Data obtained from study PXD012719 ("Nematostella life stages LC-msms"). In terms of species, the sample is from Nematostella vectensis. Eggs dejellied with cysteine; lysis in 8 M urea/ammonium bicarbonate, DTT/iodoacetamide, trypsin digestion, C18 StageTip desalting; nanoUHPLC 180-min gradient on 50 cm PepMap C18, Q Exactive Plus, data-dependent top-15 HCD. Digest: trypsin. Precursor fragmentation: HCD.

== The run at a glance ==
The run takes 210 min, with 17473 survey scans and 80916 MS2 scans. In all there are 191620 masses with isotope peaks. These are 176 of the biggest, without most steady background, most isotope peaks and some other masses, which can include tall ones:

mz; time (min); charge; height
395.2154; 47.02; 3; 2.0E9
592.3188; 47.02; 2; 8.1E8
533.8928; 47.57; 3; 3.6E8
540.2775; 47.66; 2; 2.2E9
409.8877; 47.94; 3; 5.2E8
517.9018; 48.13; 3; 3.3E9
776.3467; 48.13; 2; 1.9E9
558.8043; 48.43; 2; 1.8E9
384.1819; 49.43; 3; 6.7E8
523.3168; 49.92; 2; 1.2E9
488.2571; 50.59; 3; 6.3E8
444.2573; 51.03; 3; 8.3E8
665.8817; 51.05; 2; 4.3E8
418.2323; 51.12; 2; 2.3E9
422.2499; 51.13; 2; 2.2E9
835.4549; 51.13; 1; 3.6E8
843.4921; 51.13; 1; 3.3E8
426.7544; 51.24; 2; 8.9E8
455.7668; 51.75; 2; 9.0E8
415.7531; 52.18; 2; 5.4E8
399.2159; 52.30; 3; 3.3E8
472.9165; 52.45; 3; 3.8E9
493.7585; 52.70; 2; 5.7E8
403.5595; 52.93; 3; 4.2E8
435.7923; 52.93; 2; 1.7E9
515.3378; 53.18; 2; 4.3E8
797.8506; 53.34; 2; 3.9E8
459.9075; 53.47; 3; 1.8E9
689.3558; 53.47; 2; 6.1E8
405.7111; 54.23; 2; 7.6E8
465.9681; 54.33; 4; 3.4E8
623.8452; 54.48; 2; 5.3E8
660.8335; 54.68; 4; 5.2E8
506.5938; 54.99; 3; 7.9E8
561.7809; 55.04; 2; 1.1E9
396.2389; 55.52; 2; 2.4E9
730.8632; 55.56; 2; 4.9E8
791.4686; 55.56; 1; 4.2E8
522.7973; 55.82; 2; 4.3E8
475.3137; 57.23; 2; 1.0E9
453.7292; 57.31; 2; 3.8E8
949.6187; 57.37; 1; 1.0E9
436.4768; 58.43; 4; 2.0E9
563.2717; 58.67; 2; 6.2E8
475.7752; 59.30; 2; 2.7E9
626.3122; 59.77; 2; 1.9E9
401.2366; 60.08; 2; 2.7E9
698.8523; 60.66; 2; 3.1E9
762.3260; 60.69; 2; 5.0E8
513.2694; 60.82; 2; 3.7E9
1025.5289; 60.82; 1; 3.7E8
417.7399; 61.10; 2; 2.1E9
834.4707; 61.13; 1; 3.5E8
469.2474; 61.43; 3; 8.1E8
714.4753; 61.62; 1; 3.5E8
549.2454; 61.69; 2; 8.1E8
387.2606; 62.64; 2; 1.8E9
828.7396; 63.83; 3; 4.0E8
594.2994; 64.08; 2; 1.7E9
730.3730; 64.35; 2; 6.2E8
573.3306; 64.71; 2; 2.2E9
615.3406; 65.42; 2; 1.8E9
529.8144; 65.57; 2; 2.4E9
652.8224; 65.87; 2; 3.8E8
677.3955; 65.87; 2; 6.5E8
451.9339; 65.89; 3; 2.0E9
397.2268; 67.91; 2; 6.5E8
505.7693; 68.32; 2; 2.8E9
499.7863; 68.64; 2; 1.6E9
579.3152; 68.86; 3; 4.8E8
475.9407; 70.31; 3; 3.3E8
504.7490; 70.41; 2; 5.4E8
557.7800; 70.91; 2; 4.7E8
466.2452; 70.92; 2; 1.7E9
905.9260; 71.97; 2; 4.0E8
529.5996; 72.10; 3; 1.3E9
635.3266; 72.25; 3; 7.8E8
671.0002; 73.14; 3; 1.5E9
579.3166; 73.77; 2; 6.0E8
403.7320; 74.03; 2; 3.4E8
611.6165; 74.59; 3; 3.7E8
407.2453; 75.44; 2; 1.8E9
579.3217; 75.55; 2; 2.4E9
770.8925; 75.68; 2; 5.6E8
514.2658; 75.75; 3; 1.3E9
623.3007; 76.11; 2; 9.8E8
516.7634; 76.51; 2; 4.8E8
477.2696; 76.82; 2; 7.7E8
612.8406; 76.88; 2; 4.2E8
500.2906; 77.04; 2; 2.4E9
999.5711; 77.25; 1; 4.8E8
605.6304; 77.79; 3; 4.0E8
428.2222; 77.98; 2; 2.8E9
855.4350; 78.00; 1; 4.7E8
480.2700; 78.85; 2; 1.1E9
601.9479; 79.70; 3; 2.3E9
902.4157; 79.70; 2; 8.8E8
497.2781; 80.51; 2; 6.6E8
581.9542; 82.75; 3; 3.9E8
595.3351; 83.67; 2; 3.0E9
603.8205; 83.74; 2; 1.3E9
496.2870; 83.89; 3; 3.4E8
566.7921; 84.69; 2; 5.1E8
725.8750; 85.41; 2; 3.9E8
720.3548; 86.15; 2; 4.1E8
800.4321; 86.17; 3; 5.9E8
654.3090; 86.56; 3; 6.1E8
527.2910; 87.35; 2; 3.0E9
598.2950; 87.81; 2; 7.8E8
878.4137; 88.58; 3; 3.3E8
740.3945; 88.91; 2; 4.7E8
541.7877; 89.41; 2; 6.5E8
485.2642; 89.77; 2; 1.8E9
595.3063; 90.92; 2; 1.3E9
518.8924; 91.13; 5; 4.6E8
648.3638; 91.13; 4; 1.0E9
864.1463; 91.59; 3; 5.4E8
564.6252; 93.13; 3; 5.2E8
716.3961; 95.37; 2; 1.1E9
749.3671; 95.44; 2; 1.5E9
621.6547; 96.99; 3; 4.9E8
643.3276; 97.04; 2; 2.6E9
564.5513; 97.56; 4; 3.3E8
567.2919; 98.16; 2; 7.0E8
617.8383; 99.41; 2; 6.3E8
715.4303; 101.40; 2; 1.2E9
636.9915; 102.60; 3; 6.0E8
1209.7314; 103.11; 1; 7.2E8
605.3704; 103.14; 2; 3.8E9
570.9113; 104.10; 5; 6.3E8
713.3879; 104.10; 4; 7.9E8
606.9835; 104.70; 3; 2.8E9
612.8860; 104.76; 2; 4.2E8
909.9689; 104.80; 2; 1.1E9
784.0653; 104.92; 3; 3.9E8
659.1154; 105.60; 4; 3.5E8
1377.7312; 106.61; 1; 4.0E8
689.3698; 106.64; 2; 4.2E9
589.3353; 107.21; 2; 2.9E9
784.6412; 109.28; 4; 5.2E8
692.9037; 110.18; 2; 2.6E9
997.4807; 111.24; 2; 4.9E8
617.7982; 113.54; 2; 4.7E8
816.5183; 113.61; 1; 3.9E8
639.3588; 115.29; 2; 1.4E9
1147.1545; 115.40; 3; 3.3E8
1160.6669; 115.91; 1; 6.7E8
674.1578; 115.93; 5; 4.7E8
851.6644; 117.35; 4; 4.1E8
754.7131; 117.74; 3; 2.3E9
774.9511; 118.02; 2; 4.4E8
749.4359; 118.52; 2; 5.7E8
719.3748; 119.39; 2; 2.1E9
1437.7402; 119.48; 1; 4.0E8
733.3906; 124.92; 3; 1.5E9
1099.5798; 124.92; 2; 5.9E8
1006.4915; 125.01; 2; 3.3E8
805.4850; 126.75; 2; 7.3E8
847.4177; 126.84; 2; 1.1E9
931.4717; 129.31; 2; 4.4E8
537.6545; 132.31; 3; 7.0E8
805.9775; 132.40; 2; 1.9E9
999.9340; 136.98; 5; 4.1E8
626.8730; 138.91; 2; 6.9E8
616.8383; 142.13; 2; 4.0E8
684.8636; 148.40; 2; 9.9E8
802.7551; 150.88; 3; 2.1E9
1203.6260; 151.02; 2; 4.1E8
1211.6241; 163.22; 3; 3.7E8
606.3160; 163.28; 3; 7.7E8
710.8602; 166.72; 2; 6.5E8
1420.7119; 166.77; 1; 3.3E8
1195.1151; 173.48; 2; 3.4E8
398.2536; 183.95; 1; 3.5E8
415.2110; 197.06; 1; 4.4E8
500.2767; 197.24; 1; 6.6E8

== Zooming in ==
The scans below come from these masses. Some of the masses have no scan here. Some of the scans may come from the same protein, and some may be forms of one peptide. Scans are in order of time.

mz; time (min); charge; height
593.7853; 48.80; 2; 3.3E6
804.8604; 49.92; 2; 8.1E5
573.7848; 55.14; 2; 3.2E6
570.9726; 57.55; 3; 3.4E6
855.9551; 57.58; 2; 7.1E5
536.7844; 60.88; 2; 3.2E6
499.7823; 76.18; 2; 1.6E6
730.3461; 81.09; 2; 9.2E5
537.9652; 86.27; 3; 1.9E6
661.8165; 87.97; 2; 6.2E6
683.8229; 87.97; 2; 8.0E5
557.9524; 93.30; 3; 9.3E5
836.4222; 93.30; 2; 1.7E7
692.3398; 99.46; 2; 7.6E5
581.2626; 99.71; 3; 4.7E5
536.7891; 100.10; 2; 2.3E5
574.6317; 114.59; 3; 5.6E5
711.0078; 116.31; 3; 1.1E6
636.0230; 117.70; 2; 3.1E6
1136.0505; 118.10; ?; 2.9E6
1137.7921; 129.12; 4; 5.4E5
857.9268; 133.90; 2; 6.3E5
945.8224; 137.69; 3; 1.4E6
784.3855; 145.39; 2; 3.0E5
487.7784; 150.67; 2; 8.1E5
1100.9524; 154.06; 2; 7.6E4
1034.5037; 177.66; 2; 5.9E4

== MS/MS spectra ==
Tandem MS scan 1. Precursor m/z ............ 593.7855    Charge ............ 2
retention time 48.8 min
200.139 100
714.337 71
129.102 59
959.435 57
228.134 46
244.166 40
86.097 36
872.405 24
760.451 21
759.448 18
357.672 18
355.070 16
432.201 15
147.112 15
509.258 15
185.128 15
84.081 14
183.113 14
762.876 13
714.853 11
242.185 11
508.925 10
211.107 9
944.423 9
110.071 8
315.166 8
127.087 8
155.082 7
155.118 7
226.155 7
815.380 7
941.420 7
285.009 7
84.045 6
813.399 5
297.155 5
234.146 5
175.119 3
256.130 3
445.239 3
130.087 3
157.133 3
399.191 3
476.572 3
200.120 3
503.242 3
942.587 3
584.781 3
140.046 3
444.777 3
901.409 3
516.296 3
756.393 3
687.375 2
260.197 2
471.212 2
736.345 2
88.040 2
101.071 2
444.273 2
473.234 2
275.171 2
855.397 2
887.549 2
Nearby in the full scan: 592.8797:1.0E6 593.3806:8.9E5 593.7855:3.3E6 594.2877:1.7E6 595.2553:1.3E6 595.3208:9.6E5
Rank 1: NLSGTPNAPC[Carbamidomethyl]R (99%)
From: Transmembrane 9 superfamily member (NEMVEDRAFT_v1g188125, A7SCC5)
Explained peaks:
y1 175.12
y3 432.20
y4 503.24
y6 714.34
y6 2+ 357.67
y7 815.38
y8 872.41
y9 959.44
b2 228.13
b3 315.17
b5 473.23
y7-H2O 2+ 399.19
y9-H2O 941.42
y9-H2O 2+ 471.21
b2-NH3 211.11
b3-H2O 297.16
a2 200.14
a5 445.24
precursor-H2O 2+ 584.78
int GTP 256.13
L/I immonium 86.10

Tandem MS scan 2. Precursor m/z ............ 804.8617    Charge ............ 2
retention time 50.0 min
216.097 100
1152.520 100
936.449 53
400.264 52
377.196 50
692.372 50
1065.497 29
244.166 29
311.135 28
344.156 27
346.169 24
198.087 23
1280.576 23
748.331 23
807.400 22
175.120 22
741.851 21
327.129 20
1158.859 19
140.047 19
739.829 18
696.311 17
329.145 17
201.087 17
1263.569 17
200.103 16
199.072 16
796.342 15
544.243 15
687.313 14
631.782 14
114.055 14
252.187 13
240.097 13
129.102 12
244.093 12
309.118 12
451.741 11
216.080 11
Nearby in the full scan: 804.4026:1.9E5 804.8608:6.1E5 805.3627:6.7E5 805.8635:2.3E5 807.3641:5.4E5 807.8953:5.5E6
Rank 1: [Acetyl]-ASQQSEEDYERPK (99%)
From: Ribosomal RNA small subunit methyltransferase NEP1 (NEMVEDRAFT_v1g166546, A7S524)
Explained peaks:
y2 244.17
y3 400.26
y5 692.37
y6 807.40
y7 936.45
y8 1065.50
y9 1152.52
y10 1280.58
y12 2+ 748.33
b1 114.06
b2 201.09
b3 329.15
b5 544.24
y1-H2O 129.10
y10-NH3 1263.57
y10-H2O 2+ 631.78
y11-NH3 2+ 696.31
y12-NH3 2+ 739.83
b3-H2O 311.14
precursor-NH3 2+ 796.34
int SQ-H2O 198.09
int SQ 216.10
int SQQ 344.16

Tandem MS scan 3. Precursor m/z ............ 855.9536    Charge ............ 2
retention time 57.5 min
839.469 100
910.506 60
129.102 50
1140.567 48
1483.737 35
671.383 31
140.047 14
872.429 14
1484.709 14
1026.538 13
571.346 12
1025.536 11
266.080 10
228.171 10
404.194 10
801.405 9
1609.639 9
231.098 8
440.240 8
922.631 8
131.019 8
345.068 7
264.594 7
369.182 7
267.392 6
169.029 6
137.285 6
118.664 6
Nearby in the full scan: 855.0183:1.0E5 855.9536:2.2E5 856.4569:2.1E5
Rank 1: KVTEIDDAPAPAQLSR (90%)
From: Casein kinase substrate phosphoprotein PP28 domain-containing protein (NEMVEDRAFT_v1g237021, A7S8B5)
Explained peaks:
y6 671.38
y8 839.47
y9 910.51
y10 1025.54
y11 1140.57
y14 1483.74
b2 228.17
b5 571.35
b7 801.41
b8 872.43
int TE 231.10
y10 M+1 1026.54

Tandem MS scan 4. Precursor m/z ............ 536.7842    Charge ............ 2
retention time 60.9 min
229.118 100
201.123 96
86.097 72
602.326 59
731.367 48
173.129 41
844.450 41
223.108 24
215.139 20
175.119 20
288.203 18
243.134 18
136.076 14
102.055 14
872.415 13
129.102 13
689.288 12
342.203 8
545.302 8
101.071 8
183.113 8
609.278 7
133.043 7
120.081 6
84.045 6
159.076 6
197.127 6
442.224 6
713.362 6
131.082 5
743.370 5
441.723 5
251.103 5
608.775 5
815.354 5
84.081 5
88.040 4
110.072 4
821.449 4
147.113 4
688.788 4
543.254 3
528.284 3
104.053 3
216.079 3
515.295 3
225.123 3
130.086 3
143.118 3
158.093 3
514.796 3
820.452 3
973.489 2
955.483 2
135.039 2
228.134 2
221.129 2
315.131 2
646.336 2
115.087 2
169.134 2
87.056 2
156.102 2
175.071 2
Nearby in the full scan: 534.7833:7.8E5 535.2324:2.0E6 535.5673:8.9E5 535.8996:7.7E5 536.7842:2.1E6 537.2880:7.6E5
Rank 1: none found

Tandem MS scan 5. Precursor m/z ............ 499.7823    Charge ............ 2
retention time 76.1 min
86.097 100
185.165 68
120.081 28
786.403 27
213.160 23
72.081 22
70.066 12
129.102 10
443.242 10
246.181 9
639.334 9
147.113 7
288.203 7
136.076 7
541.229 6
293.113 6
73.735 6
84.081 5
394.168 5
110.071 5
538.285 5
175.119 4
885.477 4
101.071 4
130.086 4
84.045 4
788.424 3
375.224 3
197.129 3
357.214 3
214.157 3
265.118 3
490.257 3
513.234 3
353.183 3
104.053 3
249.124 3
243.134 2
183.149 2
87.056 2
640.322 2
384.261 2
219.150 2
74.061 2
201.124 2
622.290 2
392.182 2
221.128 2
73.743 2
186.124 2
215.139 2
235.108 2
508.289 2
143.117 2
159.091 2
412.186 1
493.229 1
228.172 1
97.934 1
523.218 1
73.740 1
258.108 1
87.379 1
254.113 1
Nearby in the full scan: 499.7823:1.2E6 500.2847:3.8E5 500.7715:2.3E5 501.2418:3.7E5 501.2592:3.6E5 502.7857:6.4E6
Rank 1: IVFTYEVK (99%)
From: Transmembrane 9 superfamily member (NEMVEDRAFT_v1g188125, A7SCC5)
Explained peaks:
y1 147.11
y2 246.18
y3 375.22
y4 538.29
y5 639.33
y6 786.40
y7 885.48
y7 2+ 443.24
b2 213.16
y1-H2O 129.10
y1-NH3 130.09
y2-H2O 228.17
y3-H2O 357.21
a2 185.17
int FT-CO 221.13
int FT 249.12
int TY 265.12
int YE 293.11
int YEV 392.18
int FTY 412.19
int TYEV 493.23
int FTYE 541.23
V immonium 72.08
T immonium 74.06
E-H2O immonium 84.05
K-NH3 immonium 84.08
L/I immonium 86.10
F immonium 120.08
Y immonium 136.08

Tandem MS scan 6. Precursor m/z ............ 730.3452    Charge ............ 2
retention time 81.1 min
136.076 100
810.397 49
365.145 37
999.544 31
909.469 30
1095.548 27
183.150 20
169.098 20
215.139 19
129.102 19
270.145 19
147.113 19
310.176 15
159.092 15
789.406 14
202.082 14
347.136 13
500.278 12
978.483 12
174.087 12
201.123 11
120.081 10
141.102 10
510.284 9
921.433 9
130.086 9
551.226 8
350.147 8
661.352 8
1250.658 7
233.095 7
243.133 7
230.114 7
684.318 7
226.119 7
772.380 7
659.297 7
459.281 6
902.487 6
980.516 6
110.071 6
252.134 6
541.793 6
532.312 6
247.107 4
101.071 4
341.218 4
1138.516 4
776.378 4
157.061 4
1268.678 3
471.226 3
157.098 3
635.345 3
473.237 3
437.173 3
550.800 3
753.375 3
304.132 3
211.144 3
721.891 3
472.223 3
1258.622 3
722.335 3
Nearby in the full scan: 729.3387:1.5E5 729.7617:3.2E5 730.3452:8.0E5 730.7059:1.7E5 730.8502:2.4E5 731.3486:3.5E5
Rank 1: NSYWVGQDSIYK (99%)
From: Ribosomal protein L15 (NEMVEDRAFT_v1g194235, A7SWD4)
Explained peaks:
y1 147.11
y2 310.18
y6 753.38
y7 810.40
y8 909.47
y9 1095.55
y10 1258.62
b2 202.08
b3 365.15
b4 551.23
y1-H2O 129.10
y1-NH3 130.09
b3-H2O 347.14
a2 174.09
int VG 157.10
int SI 201.12
int YW 350.15
Q immonium 101.07
Y immonium 136.08
W immonium 159.09

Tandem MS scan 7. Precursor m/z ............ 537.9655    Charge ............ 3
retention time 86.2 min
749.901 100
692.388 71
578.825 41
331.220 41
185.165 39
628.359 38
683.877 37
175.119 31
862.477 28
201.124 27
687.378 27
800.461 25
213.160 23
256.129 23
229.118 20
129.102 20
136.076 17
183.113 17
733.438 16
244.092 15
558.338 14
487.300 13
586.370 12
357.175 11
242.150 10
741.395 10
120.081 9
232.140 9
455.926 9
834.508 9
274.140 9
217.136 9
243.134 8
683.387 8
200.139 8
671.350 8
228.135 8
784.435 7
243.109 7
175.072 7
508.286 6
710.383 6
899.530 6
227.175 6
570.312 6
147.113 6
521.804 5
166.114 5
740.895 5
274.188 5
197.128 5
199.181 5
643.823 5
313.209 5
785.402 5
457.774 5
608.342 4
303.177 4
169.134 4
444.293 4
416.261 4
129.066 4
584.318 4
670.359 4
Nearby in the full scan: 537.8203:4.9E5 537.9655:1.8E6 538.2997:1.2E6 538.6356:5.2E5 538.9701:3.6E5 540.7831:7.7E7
Rank 1: IDQVNQLLELDRR (99%)
From: COP9 signalosome complex subunit 2 (NEMVEDRAFT_v1g160233, A7RLS7)
Explained peaks:
y1 175.12
y2 331.22
y2 2+ 166.11
y7 2+ 457.77
y8 2+ 521.80
y9 2+ 578.83
y10 2+ 628.36
y11 2+ 692.39
y12 2+ 749.90
b2 229.12
b3 357.18
y2-H2O 313.21
y5-H2O 670.36
y5-NH3 671.35
y6-NH3 784.44
y9-NH3 2+ 570.31
y11-H2O 2+ 683.39
y11-NH3 2+ 683.88
y12-H2O 2+ 740.90
y12-NH3 2+ 741.40
b12-H2O 2+ 710.38
a2 201.12
int LL-CO 199.18
int QV-CO 200.14
int LL 227.18
int QV 228.14
int QL 242.15
int NQ 243.11
int LE 243.13
int DQ 244.09

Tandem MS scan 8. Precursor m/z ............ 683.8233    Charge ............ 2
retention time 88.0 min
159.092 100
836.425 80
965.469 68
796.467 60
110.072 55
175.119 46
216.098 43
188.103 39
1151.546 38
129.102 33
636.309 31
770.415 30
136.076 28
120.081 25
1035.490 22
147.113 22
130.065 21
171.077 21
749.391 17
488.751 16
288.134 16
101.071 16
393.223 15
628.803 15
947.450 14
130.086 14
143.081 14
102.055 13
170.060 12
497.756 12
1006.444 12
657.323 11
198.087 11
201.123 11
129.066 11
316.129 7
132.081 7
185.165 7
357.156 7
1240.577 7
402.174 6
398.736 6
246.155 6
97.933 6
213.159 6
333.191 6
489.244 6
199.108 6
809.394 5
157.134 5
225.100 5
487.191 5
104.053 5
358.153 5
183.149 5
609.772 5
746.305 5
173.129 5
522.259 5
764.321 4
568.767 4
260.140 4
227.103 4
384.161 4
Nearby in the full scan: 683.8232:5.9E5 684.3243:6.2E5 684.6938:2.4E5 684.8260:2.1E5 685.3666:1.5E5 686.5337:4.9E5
Rank 1: NTWESINEFAR (99%)
From: Phospholipase DDHD2 (NEMVEDRAFT_v1g117655, A7SGQ9)
Explained peaks:
y1 175.12
y2 246.16
y3 393.22
y5 636.31
y6 749.39
y7 836.43
y8 965.47
y9 1151.55
b2 216.10
b3 402.17
y8-H2O 947.45
b2-H2O 198.09
b3-H2O 384.16
a2 188.10
int SI-CO 173.13
int SI 201.12
int TW-CO 260.14
int TW 288.13
int WE 316.13
E immonium 102.06
F immonium 120.08
W immonium 159.09

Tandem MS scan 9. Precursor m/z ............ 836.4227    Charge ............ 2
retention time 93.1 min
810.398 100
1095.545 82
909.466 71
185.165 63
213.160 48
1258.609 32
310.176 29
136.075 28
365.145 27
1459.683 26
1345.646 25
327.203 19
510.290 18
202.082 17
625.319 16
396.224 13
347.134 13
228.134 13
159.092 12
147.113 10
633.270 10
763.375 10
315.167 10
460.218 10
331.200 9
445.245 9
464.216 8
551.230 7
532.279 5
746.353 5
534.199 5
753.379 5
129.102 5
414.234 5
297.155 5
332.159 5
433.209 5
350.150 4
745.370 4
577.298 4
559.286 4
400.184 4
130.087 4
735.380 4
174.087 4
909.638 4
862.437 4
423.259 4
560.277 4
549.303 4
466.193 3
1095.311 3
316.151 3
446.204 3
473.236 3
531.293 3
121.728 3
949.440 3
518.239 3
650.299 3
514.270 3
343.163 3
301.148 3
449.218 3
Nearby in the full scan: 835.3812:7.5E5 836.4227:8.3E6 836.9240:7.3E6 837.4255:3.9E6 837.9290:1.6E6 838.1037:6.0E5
Compared with scan 6, this peptide measures about 212.15 Da heavier. The peaks in common include scan 6's y1, y2, y6, y7, y8, y9 and y10. Moved by the same mass: that scan's b2 to 414.23 (b4 here), b3 to 577.30 (b5 here), b4 to 763.38 (b6 here).
Rank 1: VLNSYWVGQDSIYK (99%)
From: Ribosomal protein L15 (NEMVEDRAFT_v1g194235, A7SWD4)
Explained peaks:
y1 147.11
y2 310.18
y3 423.26
y4 510.29
y5 625.32
y6 753.38
y7 810.40
y8 909.47
y9 1095.55
y10 1258.61
y11 1345.65
y12 1459.68
b2 213.16
b3 327.20
b4 414.23
b5 577.30
b6 763.38
b7 862.44
y1-H2O 129.10
y1-NH3 130.09
b4-H2O 396.22
b5-H2O 559.29
b6-H2O 745.37
b6-NH3 746.35
a2 185.17
a5 549.30
a6 735.38
int NS-CO 174.09
int NS 202.08
int LN 228.13
int LNS-H2O 297.16
int LNS 315.17
int DSI 316.15
int NSY-H2O 347.13
int YW 350.15
int NSY 365.15
int VGQD 400.18
int YWV 449.22
Y immonium 136.08
W immonium 159.09

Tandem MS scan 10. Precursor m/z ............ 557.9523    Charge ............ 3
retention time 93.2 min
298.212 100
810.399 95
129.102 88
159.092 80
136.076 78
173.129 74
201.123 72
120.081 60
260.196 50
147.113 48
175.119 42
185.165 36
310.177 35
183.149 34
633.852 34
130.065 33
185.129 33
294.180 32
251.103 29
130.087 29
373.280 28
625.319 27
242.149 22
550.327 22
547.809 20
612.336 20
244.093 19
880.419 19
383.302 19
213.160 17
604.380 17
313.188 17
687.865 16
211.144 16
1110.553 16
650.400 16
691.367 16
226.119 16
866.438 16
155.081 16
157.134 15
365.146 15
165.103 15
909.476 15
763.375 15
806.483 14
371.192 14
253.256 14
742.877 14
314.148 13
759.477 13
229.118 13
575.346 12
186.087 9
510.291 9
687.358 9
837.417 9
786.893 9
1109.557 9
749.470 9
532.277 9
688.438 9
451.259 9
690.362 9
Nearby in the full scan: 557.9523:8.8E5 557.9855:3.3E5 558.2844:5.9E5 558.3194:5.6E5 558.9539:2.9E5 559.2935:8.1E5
Same neutral mass as scan 9, at another charge and at about the same time. Recurring here: that scan's b2, b6, y1, y2, y4, y5 and y7.
Rank 1: VLNSYWVGQDSIYK (99%)
From: Ribosomal protein L15 (NEMVEDRAFT_v1g194235, A7SWD4)
Explained peaks:
y1 147.11
y2 310.18
y4 510.29
y5 625.32
y7 810.40
y13 2+ 786.89
b2 213.16
b6 763.38
y1-H2O 129.10
y1-NH3 130.09
a2 185.17
int NSY 365.15
Y immonium 136.08
W immonium 159.09

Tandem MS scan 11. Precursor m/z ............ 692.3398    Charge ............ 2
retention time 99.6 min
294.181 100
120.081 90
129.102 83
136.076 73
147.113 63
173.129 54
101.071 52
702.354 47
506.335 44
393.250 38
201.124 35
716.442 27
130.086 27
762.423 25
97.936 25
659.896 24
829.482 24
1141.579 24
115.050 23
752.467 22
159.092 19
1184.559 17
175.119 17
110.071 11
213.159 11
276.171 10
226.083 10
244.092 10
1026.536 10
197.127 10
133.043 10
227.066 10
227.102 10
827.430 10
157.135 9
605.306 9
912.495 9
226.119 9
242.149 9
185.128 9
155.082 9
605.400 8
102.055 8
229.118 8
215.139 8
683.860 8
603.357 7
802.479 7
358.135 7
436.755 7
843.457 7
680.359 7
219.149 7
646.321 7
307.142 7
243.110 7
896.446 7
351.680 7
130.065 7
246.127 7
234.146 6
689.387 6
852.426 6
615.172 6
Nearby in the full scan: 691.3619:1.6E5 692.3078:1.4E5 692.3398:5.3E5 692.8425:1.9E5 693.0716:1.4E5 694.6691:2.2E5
Rank 1: GGQDNC[Carbamidomethyl]FVLVFK (99%)
From: Methyltransferase domain-containing protein (NEMVEDRAFT_v1g240279, A7RRY0)
Explained peaks:
y1 147.11
y2 294.18
y3 393.25
y4 506.34
y5 605.40
y6 752.47
y7 912.50
y8 1026.54
y9 1141.58
b2 115.05
b3 243.11
b4 358.14
y1-H2O 129.10
y1-NH3 130.09
y2-H2O 276.17
b3-NH3 226.08
b6-NH3 615.17
Q immonium 101.07
F immonium 120.08
C(cam) immonium 133.04

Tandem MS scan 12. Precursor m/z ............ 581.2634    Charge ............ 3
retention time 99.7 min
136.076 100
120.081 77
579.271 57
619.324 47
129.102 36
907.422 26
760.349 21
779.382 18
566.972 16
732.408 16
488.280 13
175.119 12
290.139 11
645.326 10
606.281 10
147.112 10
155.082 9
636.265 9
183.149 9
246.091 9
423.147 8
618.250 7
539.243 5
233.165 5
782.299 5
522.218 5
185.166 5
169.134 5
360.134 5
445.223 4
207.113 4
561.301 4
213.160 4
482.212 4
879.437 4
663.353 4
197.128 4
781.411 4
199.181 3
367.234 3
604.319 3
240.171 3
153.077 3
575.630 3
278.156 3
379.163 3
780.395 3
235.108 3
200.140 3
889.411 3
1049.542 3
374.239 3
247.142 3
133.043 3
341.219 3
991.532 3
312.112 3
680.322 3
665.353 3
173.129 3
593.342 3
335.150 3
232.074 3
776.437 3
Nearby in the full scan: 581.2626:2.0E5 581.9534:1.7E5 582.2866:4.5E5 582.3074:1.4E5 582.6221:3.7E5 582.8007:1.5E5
Rank 1: QETYNYYSLPFC[Carbamidomethyl]R picked at isotope +1 (99%)
From: Transmembrane 9 superfamily member (NEMVEDRAFT_v1g188125, A7SCC5)
Explained peaks:
y1 175.12
y2 335.15
y3 482.21
y4 579.27
y4 2+ 290.14
y6 779.38
b4 522.22
b5 636.27
b5-H2O 618.25
b6-NH3 782.30
int TYN 379.16
F immonium 120.08
C(cam) immonium 133.04
Y immonium 136.08

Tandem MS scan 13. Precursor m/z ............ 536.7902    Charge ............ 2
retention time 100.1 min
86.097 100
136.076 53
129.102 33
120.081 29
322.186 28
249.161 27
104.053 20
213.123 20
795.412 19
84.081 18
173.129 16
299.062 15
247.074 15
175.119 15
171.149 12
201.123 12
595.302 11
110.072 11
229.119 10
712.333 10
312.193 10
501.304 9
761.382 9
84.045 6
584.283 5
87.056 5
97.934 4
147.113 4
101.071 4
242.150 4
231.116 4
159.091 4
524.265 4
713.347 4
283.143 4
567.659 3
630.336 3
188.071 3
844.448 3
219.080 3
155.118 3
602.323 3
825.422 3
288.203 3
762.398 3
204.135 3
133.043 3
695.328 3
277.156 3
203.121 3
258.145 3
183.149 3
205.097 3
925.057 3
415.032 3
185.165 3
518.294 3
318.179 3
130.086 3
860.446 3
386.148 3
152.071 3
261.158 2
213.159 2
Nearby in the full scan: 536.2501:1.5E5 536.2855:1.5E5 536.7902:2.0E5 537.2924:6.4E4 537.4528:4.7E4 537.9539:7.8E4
Rank 1: [Acetyl]-AVVMEGPLSK (98%)
From: Oxysterol-binding protein (NEMVEDRAFT_v1g213187, A7SJE8)
Explained peaks:
y1 147.11
y5 501.30
y6 630.34
y7 761.38
y8 860.45
b2 213.12
b3 312.19
y1-H2O 129.10
y1-NH3 130.09
y5-H2O 2+ 242.15
E-H2O immonium 84.05
K-NH3 immonium 84.08
L/I immonium 86.10
M immonium 104.05

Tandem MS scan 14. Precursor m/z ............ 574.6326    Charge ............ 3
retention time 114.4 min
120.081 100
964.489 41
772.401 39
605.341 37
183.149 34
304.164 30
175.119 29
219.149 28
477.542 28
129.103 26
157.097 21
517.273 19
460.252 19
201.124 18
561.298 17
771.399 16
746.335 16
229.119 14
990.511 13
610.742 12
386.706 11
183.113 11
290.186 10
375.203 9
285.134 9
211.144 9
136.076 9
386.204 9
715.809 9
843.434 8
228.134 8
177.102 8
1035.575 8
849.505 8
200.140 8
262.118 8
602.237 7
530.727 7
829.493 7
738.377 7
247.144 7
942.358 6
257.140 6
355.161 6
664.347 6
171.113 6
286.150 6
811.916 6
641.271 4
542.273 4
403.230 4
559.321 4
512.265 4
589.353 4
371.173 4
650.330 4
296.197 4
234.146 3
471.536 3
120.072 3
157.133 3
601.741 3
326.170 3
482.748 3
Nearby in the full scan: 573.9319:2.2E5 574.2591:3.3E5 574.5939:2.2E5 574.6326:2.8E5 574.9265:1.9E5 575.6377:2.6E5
Rank 1: VFNIFHPFDPVAYR (90%)
From: Phospholipase DDHD2 (NEMVEDRAFT_v1g117655, A7SGQ9)
Explained peaks:
y1 175.12
y5 605.34
y8 964.49
y8 2+ 482.75
y12 2+ 738.38
y13 2+ 811.92
b2 247.14
y9-H2O 2+ 542.27
a2 219.15
int FNI 375.20
int NIFH 512.27
F immonium 120.08
Y immonium 136.08

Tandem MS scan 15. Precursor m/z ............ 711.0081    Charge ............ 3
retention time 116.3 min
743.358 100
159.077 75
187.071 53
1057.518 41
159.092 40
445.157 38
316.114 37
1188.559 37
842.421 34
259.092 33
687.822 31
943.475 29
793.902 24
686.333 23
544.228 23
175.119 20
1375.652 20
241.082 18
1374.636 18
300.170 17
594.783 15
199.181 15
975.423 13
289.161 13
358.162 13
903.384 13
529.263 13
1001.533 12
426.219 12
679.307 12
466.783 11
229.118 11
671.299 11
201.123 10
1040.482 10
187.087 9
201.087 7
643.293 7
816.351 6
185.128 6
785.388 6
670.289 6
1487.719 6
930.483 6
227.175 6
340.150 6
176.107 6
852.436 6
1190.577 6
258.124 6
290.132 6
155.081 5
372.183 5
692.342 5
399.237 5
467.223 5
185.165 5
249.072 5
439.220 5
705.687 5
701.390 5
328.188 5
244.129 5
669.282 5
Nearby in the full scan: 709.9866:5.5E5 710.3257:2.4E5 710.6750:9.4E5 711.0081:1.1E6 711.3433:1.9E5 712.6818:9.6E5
Rank 1: DAEEVVLWMNTVGPYHNR picked at isotope +1 (99%)
From: Transmembrane 9 superfamily member (NEMVEDRAFT_v1g188125, A7SCC5)
Explained peaks:
y1 175.12
y2 289.16
y3 426.22
y5 686.33
y6 743.36
y6 2+ 372.18
y7 842.42
y8 943.48
y9 1057.52
y9 2+ 529.26
y10 1188.56
y10 2+ 594.78
y11 1374.64
y11 2+ 687.82
y12 1487.72
y13 2+ 793.90
b2 187.07
b3 316.11
b4 445.16
b5 544.23
b6 643.29
y9-NH3 1040.48
y11-NH3 2+ 679.31
y13-NH3 2+ 785.39
a2 159.08
int GP 155.08
int AE 201.09
int TV 201.12
int EV 229.12
int EE-H2O 241.08
int EE 259.09
int LW 300.17
int EVV 328.19
int EEV-H2O 340.15
int EEV 358.16
int VLW 399.24
W immonium 159.09
y11 M+1 1375.65

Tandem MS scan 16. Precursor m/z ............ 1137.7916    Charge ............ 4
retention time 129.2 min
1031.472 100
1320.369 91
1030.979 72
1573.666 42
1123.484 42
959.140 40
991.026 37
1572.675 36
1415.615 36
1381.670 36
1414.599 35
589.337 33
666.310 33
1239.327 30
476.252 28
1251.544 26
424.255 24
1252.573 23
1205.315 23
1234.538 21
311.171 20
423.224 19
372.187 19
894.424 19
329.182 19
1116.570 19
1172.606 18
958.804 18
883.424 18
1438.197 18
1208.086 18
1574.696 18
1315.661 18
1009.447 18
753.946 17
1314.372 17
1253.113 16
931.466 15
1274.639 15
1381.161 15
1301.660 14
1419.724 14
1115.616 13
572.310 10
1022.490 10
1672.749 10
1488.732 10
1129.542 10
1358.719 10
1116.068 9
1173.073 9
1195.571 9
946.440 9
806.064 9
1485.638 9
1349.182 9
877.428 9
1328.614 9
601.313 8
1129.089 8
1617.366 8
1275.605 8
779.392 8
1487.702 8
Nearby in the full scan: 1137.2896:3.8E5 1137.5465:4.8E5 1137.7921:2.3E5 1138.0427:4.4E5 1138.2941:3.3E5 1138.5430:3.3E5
Rank 1: SGINPFDSQEAKPYKNDPEILAMTNLVSAYQNDDINEFEK picked at isotope +3 (65%) or SGINPFDSQEAKPYKNDPEILAMTN[Deamidated]LVSAYQNDDINEFEK picked at isotope +2 (10%) or SGINPFDSQEAKPYKN[Deamidated]DPEILAMTNLVSAYQNDDINEFEK picked at isotope +2 (10%)
The extra dalton could be deamidation or an isotope peak.
From: COP9 signalosome complex subunit 2 (NEMVEDRAFT_v1g160233, A7RLS7)
Explained peaks, assuming the first:
y3 423.22
y5 666.31
y6 779.39
y7 894.42
y8 1009.45
y9 1123.48
y10 1251.54
y11 1414.60
y12 1485.64
y13 1572.68
b4 372.19
b9 946.44
b22 2+ 1208.09
b25 2+ 1381.16
b26 3+ 958.80
y10-NH3 1234.54
int EAK-H2O 311.17
int EAK 329.18
b26 3+ M+1 959.14
b25 2+ M+1 1381.67
y13 M+1 1573.67

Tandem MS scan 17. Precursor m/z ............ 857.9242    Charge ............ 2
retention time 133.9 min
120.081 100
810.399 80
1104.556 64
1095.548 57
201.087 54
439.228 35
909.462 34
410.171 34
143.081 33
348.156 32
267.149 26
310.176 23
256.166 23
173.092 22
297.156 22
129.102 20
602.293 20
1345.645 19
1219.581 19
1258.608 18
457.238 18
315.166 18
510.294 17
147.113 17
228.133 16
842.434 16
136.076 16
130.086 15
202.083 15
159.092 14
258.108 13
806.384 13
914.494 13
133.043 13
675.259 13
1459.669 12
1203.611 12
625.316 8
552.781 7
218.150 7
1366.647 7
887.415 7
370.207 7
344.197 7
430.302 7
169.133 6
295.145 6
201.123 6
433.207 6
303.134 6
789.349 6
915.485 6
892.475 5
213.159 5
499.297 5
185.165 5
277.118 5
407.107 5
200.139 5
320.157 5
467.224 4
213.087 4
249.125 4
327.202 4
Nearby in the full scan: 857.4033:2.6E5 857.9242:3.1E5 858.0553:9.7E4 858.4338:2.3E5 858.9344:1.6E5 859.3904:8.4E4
Against scan 10, this peptide measures about 43.00 Da heavier. Recurring here: scan 10's y1, y2, y4, y5 and y7. Moved by the same mass: scan 10's b2 to 256.17, b6 to 806.38.
Rank 1: [Carbamyl]-VLNSYWVGQDSIYK (85%)
From: Ribosomal protein L15 (NEMVEDRAFT_v1g194235, A7SWD4)
Explained peaks:
y1 147.11
y2 310.18
y4 510.29
y5 625.32
y7 810.40
y8 909.46
y9 1095.55
y10 1258.61
y11 1345.65
y12 1459.67
b1 143.08
b2 256.17
b3 370.21
b4 457.24
b6 806.38
y1-H2O 129.10
y1-NH3 130.09
b4-H2O 439.23
b5-H2O 602.29
b6-NH3 789.35
int LN-CO 200.14
int SI 201.12
int NS 202.08
int LN 228.13
int LNS-H2O 297.16
int LNS 315.17
Y immonium 136.08
W immonium 159.09

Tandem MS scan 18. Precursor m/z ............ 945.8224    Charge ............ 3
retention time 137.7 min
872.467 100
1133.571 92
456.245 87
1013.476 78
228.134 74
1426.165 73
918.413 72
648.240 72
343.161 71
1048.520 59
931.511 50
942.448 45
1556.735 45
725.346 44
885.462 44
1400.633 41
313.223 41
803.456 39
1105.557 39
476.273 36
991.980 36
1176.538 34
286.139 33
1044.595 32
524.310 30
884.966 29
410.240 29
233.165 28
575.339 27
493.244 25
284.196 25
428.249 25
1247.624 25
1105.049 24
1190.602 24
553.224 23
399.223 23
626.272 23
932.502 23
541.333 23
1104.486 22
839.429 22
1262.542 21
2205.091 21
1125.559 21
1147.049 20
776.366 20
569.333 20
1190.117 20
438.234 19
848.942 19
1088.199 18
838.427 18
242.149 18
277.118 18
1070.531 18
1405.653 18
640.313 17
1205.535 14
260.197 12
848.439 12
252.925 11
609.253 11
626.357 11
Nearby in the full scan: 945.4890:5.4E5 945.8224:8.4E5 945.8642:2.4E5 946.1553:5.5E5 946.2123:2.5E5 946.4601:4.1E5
Rank 1: unassigned

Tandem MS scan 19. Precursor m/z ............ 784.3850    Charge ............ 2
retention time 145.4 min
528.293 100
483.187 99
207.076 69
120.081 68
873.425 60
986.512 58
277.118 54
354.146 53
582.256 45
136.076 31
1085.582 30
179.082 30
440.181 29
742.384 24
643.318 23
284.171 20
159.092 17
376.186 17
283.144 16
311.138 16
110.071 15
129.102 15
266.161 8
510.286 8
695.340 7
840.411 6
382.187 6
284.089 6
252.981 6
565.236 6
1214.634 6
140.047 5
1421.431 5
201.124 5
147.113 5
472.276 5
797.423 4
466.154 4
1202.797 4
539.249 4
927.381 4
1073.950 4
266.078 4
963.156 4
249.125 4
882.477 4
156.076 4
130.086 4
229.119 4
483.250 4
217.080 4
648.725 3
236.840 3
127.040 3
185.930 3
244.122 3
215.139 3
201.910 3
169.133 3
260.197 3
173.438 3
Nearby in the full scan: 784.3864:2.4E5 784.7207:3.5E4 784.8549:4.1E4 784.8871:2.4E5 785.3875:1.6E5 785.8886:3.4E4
Rank 1: [Carbamyl]-YFEVIMVDPFHK (90%)
From: Ribosomal protein L15 (NEMVEDRAFT_v1g194235, A7SWD4)
Explained peaks:
y1 147.11
y2 284.17
y4 528.29
y5 643.32
y6 742.38
y7 873.43
y8 986.51
y9 1085.58
y10 1214.63
b1 207.08
b2 354.15
b3 483.19
b4 582.26
b5 695.34
y1-H2O 129.10
y1-NH3 130.09
y2-H2O 266.16
y4-H2O 510.29
a1 179.08
int EV-CO 201.12
int EV 229.12
int FE-CO 249.13
int FE 277.12
int FEV 376.19
int PFH 382.19
H immonium 110.07
F immonium 120.08
Y immonium 136.08

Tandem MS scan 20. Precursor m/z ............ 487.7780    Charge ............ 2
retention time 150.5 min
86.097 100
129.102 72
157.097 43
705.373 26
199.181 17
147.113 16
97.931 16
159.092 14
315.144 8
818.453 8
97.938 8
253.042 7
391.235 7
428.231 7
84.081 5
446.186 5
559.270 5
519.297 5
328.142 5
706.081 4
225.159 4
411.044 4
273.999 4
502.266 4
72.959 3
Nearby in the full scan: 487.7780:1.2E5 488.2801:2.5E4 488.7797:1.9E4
Rank 1: unassigned

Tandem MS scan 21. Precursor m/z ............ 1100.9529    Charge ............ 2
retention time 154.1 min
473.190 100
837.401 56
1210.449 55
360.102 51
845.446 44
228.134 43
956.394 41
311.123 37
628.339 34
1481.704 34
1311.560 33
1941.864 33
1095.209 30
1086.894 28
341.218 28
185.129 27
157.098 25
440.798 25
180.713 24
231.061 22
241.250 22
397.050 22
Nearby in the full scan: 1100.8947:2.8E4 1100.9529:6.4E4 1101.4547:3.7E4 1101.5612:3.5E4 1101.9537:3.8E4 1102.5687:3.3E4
Rank 1: DDELDDMERDLGDEYGWK (60%)
From: Transmembrane 9 superfamily member (NEMVEDRAFT_v1g188125, A7SCC5), if the peptide is right
Explained peaks:
b2 231.06
b3 360.10
b4 473.19

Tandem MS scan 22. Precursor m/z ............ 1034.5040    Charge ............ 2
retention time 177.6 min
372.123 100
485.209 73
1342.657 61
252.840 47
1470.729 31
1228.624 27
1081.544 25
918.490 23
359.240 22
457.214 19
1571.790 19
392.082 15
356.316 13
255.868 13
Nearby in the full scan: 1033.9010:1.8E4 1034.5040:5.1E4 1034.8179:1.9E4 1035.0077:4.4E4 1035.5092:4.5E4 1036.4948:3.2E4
Rank 1: [Gln->pyro-Glu]-QMELLQNFYETTLDALR (99%)
From: COP9 signalosome complex subunit 2 (NEMVEDRAFT_v1g160233, A7RLS7)
Explained peaks:
y3 359.24
y8 918.49
y9 1081.54
y10 1228.62
y11 1342.66
y12 1470.73
b3 372.12
b4 485.21
a4 457.21

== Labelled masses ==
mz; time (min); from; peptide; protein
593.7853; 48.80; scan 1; NLSGTPNAPC[Carbamidomethyl]R; Transmembrane 9 superfamily member (A7SCC5)
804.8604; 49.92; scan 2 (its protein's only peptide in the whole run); [Acetyl]-ASQQSEEDYERPK; Ribosomal RNA small subunit methyltransferase NEP1 (A7S524) (rests on one peptide)
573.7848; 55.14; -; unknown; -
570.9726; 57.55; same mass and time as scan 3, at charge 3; KVTEIDDAPAPAQLSR; Casein kinase substrate phosphoprotein PP28 domain-containing protein (A7S8B5)
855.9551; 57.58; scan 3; KVTEIDDAPAPAQLSR; Casein kinase substrate phosphoprotein PP28 domain-containing protein (A7S8B5)
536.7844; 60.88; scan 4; unknown; -
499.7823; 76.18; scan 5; IVFTYEVK; Transmembrane 9 superfamily member (A7SCC5)
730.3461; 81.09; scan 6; NSYWVGQDSIYK; Ribosomal protein L15 (A7SWD4)
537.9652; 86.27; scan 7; IDQVNQLLELDRR; COP9 signalosome complex subunit 2 (A7RLS7)
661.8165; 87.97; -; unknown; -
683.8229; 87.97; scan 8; NTWESINEFAR; Phospholipase DDHD2 (A7SGQ9)
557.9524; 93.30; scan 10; VLNSYWVGQDSIYK; Ribosomal protein L15 (A7SWD4)
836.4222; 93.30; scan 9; VLNSYWVGQDSIYK; Ribosomal protein L15 (A7SWD4)
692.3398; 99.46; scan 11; GGQDNC[Carbamidomethyl]FVLVFK; Methyltransferase domain-containing protein (A7RRY0)
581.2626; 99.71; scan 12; QETYNYYSLPFC[Carbamidomethyl]R picked at isotope +1; Transmembrane 9 superfamily member (A7SCC5)
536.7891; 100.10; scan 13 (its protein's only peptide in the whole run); [Acetyl]-AVVMEGPLSK; Oxysterol-binding protein (A7SJE8) (rests on one peptide)
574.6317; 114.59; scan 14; VFNIFHPFDPVAYR; Phospholipase DDHD2 (A7SGQ9)
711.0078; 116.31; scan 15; DAEEVVLWMNTVGPYHNR picked at isotope +1; Transmembrane 9 superfamily member (A7SCC5)
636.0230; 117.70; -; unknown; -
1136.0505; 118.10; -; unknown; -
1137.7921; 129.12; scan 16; SGINPFDSQEAKPYKNDPEILAMTNLVSAYQNDDINEFEK picked at isotope +3 (uncertain); COP9 signalosome complex subunit 2 (A7RLS7)
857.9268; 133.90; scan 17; [Carbamyl]-VLNSYWVGQDSIYK; Ribosomal protein L15 (A7SWD4)
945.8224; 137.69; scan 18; unknown; -
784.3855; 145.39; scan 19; [Carbamyl]-YFEVIMVDPFHK; Ribosomal protein L15 (A7SWD4)
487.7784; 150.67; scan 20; unknown; -
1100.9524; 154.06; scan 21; DDELDDMERDLGDEYGWK (uncertain); Transmembrane 9 superfamily member (A7SCC5), if the peptide is right
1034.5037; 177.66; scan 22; [Gln->pyro-Glu]-QMELLQNFYETTLDALR; COP9 signalosome complex subunit 2 (A7RLS7)

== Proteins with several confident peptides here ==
- Scans 1, 5, 12 and 15: 4 peptides of Transmembrane 9 superfamily member (NEMVEDRAFT_v1g188125, A7SCC5). These scans cover residues 31-61, 183-190 and 413-423 of its 583 residues. Scan 21 may belong here too.
- Scans 6, 9, 10, 17 and 19: 3 peptides of Ribosomal protein L15 (NEMVEDRAFT_v1g194235, A7SWD4). These scans cover residues 115-140 of its 204 residues.
- Scans 7, 16 and 22: 3 peptides of COP9 signalosome complex subunit 2 (NEMVEDRAFT_v1g160233, A7RLS7). These scans cover residues 124-140, 277-316 and 390-402 of its 431 residues.
- Scans 8 and 14: 2 peptides of Phospholipase DDHD2 (NEMVEDRAFT_v1g117655, A7SGQ9). These scans cover residues 545-558 and 608-618 of its 712 residues.